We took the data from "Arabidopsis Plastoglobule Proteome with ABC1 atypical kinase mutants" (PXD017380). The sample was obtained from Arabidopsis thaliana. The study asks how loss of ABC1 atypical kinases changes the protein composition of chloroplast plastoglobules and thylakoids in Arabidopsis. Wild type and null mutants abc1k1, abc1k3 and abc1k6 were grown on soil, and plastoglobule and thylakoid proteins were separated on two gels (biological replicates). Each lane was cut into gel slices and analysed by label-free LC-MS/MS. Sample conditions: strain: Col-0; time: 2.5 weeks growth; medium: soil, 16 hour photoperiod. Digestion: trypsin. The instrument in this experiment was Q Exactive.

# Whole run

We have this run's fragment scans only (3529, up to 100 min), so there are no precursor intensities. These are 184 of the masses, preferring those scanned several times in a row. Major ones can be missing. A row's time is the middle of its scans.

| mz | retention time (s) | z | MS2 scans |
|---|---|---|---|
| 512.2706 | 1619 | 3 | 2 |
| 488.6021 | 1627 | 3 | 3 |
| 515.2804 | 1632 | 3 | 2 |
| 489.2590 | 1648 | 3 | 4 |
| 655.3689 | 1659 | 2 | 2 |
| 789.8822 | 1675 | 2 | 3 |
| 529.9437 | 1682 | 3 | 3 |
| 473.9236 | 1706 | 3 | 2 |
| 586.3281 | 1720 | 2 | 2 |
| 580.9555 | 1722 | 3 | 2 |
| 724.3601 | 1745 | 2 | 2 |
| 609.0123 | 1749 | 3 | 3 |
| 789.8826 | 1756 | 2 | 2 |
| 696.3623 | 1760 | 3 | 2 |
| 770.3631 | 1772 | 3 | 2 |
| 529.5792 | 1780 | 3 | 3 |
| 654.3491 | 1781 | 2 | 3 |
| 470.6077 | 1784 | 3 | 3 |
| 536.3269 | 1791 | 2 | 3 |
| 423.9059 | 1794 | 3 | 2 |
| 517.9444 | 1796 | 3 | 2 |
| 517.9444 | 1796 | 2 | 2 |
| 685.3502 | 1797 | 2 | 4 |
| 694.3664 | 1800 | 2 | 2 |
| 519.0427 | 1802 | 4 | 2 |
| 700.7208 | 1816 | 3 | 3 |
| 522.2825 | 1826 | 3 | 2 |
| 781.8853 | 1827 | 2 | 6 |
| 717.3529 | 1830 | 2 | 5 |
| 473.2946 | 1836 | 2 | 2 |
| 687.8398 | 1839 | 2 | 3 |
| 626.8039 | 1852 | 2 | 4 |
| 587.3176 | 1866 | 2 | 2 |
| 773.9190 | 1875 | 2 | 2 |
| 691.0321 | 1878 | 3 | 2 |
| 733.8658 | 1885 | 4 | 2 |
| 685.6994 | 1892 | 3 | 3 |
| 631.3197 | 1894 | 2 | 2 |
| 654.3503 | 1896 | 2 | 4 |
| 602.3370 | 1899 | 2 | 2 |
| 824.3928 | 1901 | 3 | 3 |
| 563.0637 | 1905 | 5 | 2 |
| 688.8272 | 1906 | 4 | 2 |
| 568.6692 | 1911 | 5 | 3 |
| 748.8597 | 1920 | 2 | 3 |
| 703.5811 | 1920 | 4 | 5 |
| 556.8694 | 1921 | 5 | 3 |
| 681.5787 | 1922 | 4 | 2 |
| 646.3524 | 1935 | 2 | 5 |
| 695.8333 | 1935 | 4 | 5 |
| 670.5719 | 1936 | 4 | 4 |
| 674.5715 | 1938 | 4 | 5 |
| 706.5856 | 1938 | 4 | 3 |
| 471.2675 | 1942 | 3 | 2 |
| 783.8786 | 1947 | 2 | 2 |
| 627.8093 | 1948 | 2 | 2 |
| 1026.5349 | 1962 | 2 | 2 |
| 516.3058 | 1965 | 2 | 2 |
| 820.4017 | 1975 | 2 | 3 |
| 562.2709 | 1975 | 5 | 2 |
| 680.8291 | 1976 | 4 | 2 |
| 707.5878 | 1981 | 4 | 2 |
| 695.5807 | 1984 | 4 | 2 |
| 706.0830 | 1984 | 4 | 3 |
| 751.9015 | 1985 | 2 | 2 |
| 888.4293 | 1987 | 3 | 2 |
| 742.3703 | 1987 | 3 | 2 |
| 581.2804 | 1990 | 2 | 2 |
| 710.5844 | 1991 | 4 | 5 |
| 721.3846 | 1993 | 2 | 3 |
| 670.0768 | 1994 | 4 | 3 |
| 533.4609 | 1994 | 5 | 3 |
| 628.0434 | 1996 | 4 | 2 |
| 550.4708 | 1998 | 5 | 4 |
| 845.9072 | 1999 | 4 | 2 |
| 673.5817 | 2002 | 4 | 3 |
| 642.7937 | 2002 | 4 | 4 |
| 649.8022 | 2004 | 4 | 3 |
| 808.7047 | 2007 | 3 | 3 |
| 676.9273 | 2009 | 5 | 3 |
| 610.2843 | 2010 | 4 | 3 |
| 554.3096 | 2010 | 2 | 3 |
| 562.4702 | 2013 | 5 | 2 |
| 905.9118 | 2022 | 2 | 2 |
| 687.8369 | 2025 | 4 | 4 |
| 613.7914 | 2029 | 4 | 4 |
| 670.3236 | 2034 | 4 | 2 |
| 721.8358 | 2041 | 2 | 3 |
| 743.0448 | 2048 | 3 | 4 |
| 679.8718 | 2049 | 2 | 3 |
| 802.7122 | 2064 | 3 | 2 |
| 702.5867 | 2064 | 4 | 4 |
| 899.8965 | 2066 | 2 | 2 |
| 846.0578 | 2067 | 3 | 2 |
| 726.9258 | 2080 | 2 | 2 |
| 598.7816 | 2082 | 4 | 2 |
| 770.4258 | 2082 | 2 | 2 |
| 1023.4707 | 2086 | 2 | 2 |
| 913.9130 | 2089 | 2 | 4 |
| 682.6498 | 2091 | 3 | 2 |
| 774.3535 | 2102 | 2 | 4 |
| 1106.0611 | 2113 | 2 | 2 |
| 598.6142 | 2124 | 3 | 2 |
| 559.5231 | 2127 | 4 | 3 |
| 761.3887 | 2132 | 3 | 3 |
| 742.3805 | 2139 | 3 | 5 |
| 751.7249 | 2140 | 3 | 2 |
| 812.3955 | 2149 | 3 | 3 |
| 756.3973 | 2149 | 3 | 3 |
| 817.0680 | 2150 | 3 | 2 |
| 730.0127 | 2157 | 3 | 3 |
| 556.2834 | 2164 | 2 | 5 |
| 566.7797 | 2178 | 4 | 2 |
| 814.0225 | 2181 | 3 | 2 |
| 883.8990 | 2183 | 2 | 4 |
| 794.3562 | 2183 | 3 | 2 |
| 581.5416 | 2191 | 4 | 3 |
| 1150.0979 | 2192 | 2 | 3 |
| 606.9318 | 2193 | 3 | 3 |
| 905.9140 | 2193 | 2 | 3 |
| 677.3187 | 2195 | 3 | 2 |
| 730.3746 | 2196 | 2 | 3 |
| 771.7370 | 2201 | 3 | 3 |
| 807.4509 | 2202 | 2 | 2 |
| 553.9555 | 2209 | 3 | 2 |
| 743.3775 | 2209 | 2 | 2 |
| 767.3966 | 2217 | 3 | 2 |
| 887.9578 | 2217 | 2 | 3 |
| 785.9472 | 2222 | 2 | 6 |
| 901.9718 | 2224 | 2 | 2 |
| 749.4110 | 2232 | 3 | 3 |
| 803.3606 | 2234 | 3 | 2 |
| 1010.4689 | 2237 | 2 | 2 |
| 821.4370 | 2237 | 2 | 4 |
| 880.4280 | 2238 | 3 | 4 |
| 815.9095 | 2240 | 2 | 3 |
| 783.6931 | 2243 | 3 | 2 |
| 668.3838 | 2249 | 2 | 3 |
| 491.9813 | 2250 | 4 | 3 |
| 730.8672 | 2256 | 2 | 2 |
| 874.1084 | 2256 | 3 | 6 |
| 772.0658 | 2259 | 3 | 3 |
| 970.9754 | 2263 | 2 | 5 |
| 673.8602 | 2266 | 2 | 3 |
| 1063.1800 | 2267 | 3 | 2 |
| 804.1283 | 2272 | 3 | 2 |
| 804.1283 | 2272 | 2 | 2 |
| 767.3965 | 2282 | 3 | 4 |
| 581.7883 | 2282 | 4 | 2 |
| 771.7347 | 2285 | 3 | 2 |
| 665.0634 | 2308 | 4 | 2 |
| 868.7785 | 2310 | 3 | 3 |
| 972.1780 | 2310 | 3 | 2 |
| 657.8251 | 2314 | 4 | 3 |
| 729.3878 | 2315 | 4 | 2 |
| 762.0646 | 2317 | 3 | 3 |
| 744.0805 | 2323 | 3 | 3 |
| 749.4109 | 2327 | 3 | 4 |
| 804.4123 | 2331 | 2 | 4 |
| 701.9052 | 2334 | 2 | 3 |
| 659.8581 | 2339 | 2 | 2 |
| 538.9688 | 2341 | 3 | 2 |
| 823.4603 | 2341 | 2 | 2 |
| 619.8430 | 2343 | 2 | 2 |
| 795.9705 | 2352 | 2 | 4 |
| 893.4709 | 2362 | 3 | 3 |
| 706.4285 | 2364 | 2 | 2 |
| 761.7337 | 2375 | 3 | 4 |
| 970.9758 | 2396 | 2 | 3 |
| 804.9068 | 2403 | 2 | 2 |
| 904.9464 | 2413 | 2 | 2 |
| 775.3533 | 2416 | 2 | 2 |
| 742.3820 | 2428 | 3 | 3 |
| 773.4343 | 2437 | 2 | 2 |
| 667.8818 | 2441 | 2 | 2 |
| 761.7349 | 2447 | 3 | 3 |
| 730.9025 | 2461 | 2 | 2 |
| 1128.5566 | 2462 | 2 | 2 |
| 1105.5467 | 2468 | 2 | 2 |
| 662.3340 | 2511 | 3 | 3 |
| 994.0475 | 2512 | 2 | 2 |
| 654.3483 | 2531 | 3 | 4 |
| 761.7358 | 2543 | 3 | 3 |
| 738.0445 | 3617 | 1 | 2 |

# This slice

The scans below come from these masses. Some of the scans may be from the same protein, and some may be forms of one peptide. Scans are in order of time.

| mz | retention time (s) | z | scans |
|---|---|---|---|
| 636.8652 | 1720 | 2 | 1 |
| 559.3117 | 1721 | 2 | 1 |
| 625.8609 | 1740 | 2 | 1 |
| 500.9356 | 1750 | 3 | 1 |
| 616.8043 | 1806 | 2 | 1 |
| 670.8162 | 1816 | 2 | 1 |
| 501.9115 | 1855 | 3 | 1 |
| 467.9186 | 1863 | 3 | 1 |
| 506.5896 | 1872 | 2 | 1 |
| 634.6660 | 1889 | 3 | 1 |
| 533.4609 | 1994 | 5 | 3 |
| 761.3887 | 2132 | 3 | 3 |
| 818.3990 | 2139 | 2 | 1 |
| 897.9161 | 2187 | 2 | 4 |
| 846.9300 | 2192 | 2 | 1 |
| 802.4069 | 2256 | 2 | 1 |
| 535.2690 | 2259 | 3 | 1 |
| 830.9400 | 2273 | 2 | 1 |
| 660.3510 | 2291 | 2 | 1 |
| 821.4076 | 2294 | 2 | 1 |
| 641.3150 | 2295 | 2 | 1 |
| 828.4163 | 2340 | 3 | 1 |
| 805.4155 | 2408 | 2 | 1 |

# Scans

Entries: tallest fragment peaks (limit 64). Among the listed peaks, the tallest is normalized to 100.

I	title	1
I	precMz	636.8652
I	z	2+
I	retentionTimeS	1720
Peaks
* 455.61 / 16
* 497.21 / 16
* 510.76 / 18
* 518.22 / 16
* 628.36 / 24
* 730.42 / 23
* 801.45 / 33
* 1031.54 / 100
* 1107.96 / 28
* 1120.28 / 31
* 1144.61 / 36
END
Assigned peaks: y6 (730.42), y7 (801.45), y9 (1031.54), y10 (1144.61)
Sequence: KLTEAVEVIDR 90%
Protein: Uncharacterized protein (At3g53560, A0A384KTJ9)

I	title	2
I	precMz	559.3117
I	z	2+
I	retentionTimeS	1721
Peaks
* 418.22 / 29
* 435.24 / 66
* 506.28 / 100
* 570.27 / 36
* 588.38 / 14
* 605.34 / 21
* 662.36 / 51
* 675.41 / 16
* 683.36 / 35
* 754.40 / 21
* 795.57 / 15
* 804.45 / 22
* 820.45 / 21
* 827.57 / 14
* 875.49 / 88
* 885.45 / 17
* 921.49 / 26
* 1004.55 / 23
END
Assigned peaks: y6 (588.38), y7 (675.41), y8 (804.45), y9 (875.49)
Sequence: LEAESLAVSAK 90%
Protein: Clp protease adapter protein ClpF, chloroplastic (CLPF, Q67Y99)

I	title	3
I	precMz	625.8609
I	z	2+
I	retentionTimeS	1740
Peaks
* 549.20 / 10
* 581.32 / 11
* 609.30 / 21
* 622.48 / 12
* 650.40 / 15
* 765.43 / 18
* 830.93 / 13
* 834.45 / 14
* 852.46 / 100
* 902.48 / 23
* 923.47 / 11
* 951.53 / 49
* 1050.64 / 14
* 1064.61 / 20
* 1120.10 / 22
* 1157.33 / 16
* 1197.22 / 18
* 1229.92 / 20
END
Assigned peaks: y6 (650.40), y7 (765.43), y8-H2O (834.45), y8 (852.46), y9 (951.53), y10 (1064.61)
Sequence: SVLVSN[+0.9840]GVLHPK 90%
Protein: Phosphatase IMPL1, chloroplastic (IMPL1, Q94F00)

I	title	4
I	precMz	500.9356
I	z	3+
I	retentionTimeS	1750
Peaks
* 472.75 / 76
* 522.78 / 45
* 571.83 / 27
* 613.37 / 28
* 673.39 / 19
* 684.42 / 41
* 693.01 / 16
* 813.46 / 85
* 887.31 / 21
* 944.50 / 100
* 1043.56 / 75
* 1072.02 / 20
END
Assigned peaks: y8(2+) (472.75), y10(2+) (571.83), y5 (613.37), y6 (684.42), y7 (813.46), y8 (944.50), y9 (1043.56)
Sequence: TGAEVVMEAVNKPR 90%
Protein: Phosphatase IMPL1, chloroplastic (IMPL1, Q94F00)

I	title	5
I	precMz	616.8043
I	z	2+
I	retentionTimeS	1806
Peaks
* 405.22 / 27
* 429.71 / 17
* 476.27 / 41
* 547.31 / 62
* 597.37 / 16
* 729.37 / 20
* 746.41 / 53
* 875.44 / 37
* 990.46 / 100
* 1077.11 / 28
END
Assigned peaks: y3 (405.22), y8-NH3(2+) (429.71), y4 (476.27), y5 (547.31), y7-NH3 (729.37), y7 (746.41), y8 (875.44), y9 (990.46)
Sequence: ELDEQAAAVMR 99%
Protein: AT4g32260/F10M6_100 (PDE334, Q42139)

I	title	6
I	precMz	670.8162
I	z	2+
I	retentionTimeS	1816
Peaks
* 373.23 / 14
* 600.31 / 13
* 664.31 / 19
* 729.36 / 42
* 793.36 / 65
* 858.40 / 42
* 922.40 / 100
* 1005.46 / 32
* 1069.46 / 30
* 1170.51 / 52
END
Assigned peaks: y5-CH4SO (600.31), y5 (664.31), y6-CH4SO (729.36), y6 (793.36), y7-CH4SO (858.40), y7 (922.40), y8-CH4SO (1005.46), y8 (1069.46), y9 (1170.51)
Sequence: GLTFEENM[+15.9949]VER 99%
Protein: hypothetical protein (AT9943_LOCUS1391, A0A7G2DTK3)

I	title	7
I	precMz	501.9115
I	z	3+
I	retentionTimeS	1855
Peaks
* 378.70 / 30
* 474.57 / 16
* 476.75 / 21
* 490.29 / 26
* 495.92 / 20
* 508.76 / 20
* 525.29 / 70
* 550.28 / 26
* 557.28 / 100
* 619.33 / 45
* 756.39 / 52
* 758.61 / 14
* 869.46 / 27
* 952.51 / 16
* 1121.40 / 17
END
Assigned peaks: y6(2+) (378.70), y4 (490.29), prec-H2O(3+) (495.92), y8(2+) (508.76), y9-CH4SO(2+) (525.29), y9(2+) (557.28), y5 (619.33), y6 (756.39), y7 (869.46), y8-CH4SO (952.51)
Sequence: QFDPM[+15.9949]LHEAIMR 90%
Protein: GrpE protein homolog (EMB1241, Q9XQC7)

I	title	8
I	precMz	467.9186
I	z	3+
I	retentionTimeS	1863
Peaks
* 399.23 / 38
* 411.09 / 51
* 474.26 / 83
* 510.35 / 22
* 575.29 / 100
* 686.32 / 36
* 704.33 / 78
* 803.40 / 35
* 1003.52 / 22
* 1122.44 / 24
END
Assigned peaks: b4 (399.23), y5 (575.29), y6-H2O (686.32), y6 (704.33), y7 (803.40), y9 (1003.52)
Sequence: SLPTSLVETGQNR 90%
Protein: Arginase 2, chloroplastic/mitochondrial (ARGAH2, Q9ZPF5)

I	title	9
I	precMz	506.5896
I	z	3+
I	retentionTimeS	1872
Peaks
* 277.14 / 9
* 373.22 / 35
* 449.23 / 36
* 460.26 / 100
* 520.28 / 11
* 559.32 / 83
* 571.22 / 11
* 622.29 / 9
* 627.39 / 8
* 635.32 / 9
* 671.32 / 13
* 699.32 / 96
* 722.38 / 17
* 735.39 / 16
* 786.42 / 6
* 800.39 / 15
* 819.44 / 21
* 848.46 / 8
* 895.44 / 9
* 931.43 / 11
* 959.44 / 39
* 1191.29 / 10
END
Assigned peaks: y3 (373.22), y4 (460.26), y5 (559.32), int. FM[+15.9949]EF (571.22), b5-CH4SO (635.32), a5 (671.32), b5 (699.32), y6 (722.38), y7 (819.44), b7-CH4SO (895.44), b7 (959.44)
Sequence: KFM[+15.9949]EFPYVSPTR 90%
Protein: Red chlorophyll catabolite reductase, chloroplastic (RCCR, Q8LDU4)

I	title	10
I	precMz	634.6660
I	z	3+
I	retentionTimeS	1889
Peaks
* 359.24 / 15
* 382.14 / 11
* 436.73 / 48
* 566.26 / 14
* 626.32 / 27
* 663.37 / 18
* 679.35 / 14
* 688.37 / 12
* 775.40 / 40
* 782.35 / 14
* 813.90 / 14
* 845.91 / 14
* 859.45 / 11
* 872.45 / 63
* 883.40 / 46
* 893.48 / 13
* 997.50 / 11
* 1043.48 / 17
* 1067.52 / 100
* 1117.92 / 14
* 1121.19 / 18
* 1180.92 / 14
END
Assigned peaks: y3 (359.24), y8(2+) (436.73), b5 (566.26), b6 (679.35), y6 (688.37), y7 (775.40), y8 (872.45), b8 (893.48)
Sequence: ALDEHLITHPSDVDALR 90%
Protein: Uncharacterized protein (At3g53560, A0A384KTJ9)

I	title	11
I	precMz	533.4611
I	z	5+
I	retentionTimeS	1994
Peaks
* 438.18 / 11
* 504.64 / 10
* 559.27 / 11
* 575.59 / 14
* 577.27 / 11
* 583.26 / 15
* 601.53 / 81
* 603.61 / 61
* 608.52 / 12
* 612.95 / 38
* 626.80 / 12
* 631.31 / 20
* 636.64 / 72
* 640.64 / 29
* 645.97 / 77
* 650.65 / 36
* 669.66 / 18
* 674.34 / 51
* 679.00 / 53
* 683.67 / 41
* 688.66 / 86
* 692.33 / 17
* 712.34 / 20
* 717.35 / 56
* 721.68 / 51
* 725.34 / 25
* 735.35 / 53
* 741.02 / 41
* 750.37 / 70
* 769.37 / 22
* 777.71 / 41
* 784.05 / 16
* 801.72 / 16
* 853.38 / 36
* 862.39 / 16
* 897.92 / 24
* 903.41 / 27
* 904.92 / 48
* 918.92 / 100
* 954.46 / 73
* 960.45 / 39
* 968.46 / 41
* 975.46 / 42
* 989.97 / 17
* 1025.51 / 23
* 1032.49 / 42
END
Assigned peaks: no assignments
Sequence: no peptide assigned

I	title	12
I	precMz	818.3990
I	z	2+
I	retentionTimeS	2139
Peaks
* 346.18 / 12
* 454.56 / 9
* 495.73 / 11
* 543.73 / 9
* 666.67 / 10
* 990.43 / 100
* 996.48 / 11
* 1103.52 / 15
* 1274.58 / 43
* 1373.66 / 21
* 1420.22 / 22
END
Assigned peaks: y3 (346.18), y8 (990.43), y9 (1103.52), y11 (1274.58)
Sequence: VYVGNLPW[+31.9898]DVDNGR 35%
Protein: 31 kDa ribonucleoprotein, chloroplastic (CP31A, Q04836), if the peptide is right

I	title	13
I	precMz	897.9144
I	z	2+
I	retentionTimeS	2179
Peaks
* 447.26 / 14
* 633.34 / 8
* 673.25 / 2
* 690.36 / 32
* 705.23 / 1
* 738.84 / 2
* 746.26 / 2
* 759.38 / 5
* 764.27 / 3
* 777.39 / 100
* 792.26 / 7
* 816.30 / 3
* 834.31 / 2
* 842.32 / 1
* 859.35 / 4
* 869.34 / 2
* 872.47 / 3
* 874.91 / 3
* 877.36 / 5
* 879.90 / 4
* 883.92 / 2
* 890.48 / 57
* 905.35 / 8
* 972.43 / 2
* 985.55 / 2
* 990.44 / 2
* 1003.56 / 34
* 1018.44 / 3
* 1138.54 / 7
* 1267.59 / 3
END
Assigned peaks: no assignments
Sequence: unknown

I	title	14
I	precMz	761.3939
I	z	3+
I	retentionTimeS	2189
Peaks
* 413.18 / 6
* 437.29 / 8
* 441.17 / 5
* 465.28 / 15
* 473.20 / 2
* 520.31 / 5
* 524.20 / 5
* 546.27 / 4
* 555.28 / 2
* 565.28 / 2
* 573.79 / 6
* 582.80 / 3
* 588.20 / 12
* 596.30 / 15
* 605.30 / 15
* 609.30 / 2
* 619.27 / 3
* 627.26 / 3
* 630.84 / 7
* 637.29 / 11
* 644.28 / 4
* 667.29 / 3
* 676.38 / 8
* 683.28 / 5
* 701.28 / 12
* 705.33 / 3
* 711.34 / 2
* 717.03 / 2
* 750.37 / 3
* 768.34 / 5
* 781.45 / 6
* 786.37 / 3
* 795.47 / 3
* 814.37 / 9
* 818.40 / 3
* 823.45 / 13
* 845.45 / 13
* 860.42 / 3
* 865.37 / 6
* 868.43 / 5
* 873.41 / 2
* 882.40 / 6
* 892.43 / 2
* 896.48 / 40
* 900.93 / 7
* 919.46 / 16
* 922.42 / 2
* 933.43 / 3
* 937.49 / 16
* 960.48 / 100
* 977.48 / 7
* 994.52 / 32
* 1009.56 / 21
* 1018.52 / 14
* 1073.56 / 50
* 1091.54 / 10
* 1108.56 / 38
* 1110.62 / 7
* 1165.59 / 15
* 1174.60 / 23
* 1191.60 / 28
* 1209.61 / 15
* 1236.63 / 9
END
Assigned peaks: no assignments
Sequence: no reliable match

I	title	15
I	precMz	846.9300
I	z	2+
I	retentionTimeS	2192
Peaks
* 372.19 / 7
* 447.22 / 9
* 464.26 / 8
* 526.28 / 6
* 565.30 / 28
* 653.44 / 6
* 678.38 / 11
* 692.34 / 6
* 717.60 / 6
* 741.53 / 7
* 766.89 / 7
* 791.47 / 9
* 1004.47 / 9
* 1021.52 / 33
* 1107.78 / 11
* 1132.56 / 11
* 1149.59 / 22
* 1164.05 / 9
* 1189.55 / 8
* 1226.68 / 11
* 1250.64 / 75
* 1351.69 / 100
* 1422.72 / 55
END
Assigned peaks: int. AQAT (372.19), y3-NH3 (447.22), y3 (464.26), y4 (565.30), y5 (678.38), y13-H2O(2+) (766.89), y6 (791.47), y8 (1021.52), y9-NH3 (1132.56), y9 (1149.59), y10 (1250.64), y11 (1351.69), y12 (1422.72)
Sequence: AAQATTQDDLLTW[+31.9898]VK 85%
Protein: Probable lactoylglutathione lyase, chloroplastic (At1g67280, Q8W593)

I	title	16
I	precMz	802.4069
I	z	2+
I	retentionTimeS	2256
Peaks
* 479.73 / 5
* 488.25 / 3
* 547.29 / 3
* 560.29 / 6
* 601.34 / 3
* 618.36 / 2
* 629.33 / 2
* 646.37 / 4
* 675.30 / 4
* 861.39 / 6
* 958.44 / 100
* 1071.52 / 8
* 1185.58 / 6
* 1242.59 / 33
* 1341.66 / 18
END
Assigned peaks: y8(2+) (479.73), y5 (560.29), b6-NH3 (629.33), b6 (646.37), y6 (675.30), y7 (861.39), y8 (958.44), y9 (1071.52), y10 (1185.58), y11 (1242.59), y12 (1341.66)
Sequence: VYVGNLPWDVDNGR 90%
Protein: 31 kDa ribonucleoprotein, chloroplastic (CP31A, Q04836)

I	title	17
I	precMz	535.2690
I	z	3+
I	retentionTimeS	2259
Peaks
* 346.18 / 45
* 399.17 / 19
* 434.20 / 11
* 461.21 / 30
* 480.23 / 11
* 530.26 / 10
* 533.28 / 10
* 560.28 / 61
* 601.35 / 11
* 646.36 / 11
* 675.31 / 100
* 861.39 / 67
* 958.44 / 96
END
Same neutral mass as scan 16, in a different charge state and at about the same time. Recurring here: scan 16's b6, y5, y6, y7 and y8.
Assigned peaks: y3 (346.18), int. PWD (399.17), y4 (461.21), b5 (533.28), y5 (560.28), b6 (646.36), y6 (675.31), y7 (861.39), y8 (958.44)
Sequence: VYVGNLPWDVDNGR 99%
Protein: 31 kDa ribonucleoprotein, chloroplastic (CP31A, Q04836)

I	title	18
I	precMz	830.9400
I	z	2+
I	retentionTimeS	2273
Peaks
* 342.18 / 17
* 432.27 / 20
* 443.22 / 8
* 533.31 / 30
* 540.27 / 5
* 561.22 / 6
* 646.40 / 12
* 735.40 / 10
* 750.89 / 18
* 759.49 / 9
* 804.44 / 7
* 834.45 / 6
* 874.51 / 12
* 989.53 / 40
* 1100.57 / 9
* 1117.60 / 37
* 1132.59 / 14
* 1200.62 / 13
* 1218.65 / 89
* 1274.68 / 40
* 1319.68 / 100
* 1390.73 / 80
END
Against scan 15, the neutral mass is about 31.98 Da lighter. Shifted by that mass: scan 15's y3 to 432.27, y4 to 533.31, y5 to 646.40, y6 to 759.49, y8 to 989.53.
Assigned peaks: b4 (342.18), y3 (432.27), b5 (443.22), y4 (533.31), y5 (646.40), y13-H2O(2+) (750.89), y6 (759.49), y7 (874.51), y8 (989.53), y9-NH3 (1100.57), y9 (1117.60), y10-H2O (1200.62), y10 (1218.65), y11 (1319.68), y12 (1390.73)
Sequence: AAQATTQDDLLTWVK 90%
Protein: Probable lactoylglutathione lyase, chloroplastic (At1g67280, Q8W593)

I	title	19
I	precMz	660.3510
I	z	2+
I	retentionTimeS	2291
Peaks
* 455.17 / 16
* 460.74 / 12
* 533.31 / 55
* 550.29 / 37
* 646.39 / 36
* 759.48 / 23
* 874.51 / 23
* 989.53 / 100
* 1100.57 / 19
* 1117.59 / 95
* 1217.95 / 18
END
Against scan 18, this peptide measures about 341.18 Da lighter. Shared peaks include that scan's y4, y5, y6, y7, y8 and y9.
Assigned peaks: y4 (533.31), y9-H2O(2+) (550.29), y5 (646.39), y6 (759.48), y7 (874.51), y8 (989.53), y9-NH3 (1100.57), y9 (1117.59)
Sequence: TTQDDLLTWVK 99%
Protein: Probable lactoylglutathione lyase, chloroplastic (At1g67280, Q8W593)

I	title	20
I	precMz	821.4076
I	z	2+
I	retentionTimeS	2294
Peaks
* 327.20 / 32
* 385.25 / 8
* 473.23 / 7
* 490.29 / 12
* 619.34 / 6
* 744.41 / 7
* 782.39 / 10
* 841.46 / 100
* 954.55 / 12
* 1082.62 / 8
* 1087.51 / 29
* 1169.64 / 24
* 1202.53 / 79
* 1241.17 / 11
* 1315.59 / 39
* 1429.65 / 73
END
Assigned peaks: b3 (327.20), y4 (490.29), y5 (619.34), y6 (782.39), y8 (1087.51), y9 (1202.53), y10 (1315.59), y11 (1429.65)
Sequence: LVNLDSW[+31.9898]YELETK 90%
Protein: Carboxyvinyl-carboxyphosphonate phosphorylmutase, chloroplastic (AN1_LOCUS2281, A0A5S9VFC2)

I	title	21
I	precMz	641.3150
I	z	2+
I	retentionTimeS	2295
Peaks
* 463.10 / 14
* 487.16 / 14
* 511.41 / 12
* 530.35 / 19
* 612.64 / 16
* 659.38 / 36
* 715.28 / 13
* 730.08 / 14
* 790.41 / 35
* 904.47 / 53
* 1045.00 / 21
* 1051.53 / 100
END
Assigned peaks: y5 (659.38), y6 (790.41), y7 (904.47), y8 (1051.53)
Sequence: TEFNMEEILR 90%
Protein: G-patch domain-containing protein (Q9FNN4)

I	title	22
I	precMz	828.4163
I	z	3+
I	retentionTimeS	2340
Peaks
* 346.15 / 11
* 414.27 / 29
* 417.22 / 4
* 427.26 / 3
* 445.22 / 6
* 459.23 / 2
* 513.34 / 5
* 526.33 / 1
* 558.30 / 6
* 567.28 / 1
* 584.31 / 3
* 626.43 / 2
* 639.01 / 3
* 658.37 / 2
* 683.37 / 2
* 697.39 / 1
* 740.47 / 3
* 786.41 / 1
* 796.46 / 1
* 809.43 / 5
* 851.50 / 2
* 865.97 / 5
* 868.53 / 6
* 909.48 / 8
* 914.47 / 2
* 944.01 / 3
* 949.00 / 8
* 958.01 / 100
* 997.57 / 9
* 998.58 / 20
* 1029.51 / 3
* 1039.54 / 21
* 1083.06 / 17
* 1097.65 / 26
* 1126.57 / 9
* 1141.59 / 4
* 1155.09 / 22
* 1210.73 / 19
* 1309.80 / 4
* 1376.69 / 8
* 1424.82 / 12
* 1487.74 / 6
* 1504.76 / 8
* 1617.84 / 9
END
Assigned peaks: no assignments
Sequence: unassigned

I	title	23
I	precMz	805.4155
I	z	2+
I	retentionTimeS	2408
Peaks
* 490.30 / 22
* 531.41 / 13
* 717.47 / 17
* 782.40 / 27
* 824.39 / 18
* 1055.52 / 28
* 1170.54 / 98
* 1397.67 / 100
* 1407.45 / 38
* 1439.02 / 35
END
Against scan 20, the neutral mass is about 31.98 Da lighter. Recurring here: that scan's y6. Shifted by that mass: scan 20's y8 to 1055.52, y9 to 1170.54, y11 to 1397.67.
Assigned peaks: y6 (782.40), y8 (1055.52), y9 (1170.54), y11 (1397.67)
Sequence: LVNLDSWYELETK 90%
Protein: Carboxyvinyl-carboxyphosphonate phosphorylmutase, chloroplastic (AN1_LOCUS2281, A0A5S9VFC2)

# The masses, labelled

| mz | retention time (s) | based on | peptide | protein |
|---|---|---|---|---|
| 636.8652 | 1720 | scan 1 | KLTEAVEVIDR | Uncharacterized protein (A0A384KTJ9) |
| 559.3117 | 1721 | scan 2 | LEAESLAVSAK | CLPF |
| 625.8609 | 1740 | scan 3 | SVLVSN[+0.9840]GVLHPK | IMPL1 |
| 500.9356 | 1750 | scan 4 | TGAEVVMEAVNKPR | IMPL1 |
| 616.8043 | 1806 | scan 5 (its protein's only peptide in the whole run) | ELDEQAAAVMR | PDE334 (rests on one peptide) |
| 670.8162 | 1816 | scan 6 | GLTFEENM[+15.9949]VER | hypothetical protein (A0A7G2DTK3) |
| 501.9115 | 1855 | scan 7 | QFDPM[+15.9949]LHEAIMR | GrpE protein homolog (Q9XQC7) |
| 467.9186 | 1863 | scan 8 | SLPTSLVETGQNR | ARGAH2 |
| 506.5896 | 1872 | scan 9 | KFM[+15.9949]EFPYVSPTR | RCCR |
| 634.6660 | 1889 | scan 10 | ALDEHLITHPSDVDALR | Uncharacterized protein (A0A384KTJ9) |
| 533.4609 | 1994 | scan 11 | no label | - |
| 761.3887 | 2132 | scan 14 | no label | - |
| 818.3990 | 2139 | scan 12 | VYVGNLPW[+31.9898]DVDNGR (only a guess) | CP31A, if the peptide is right |
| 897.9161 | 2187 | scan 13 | no label | - |
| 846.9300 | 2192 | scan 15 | AAQATTQDDLLTW[+31.9898]VK | At1g67280 |
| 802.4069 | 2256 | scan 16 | VYVGNLPWDVDNGR | CP31A |
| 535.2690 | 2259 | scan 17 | VYVGNLPWDVDNGR | CP31A |
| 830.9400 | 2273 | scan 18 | AAQATTQDDLLTWVK | At1g67280 |
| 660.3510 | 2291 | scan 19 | TTQDDLLTWVK | At1g67280 |
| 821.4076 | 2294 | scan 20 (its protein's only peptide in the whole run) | LVNLDSW[+31.9898]YELETK | Carboxyvinyl-carboxyphosphonate phosphorylmutase, chloroplastic (A0A5S9VFC2) (rests on one peptide) |
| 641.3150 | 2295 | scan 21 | TEFNMEEILR | G-patch domain-containing protein (Q9FNN4) |
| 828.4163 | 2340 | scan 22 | no label | - |
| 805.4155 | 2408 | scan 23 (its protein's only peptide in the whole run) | LVNLDSWYELETK | Carboxyvinyl-carboxyphosphonate phosphorylmutase, chloroplastic (A0A5S9VFC2) (rests on one peptide) |

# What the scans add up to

- Scans 1 and 10: 2 peptides of Uncharacterized protein (At3g53560, A0A384KTJ9). These scans cover residues 166-182 and 193-203 of its 388 residues.
- Scans 3 and 4: 2 peptides of Phosphatase IMPL1, chloroplastic (IMPL1, Q94F00). These scans cover residues 97-110 and 328-339 of its 371 residues.
- Scans 15, 18 and 19: 2 peptides of Probable lactoylglutathione lyase, chloroplastic (At1g67280, Q8W593). These scans cover residues 69-83 of its 350 residues.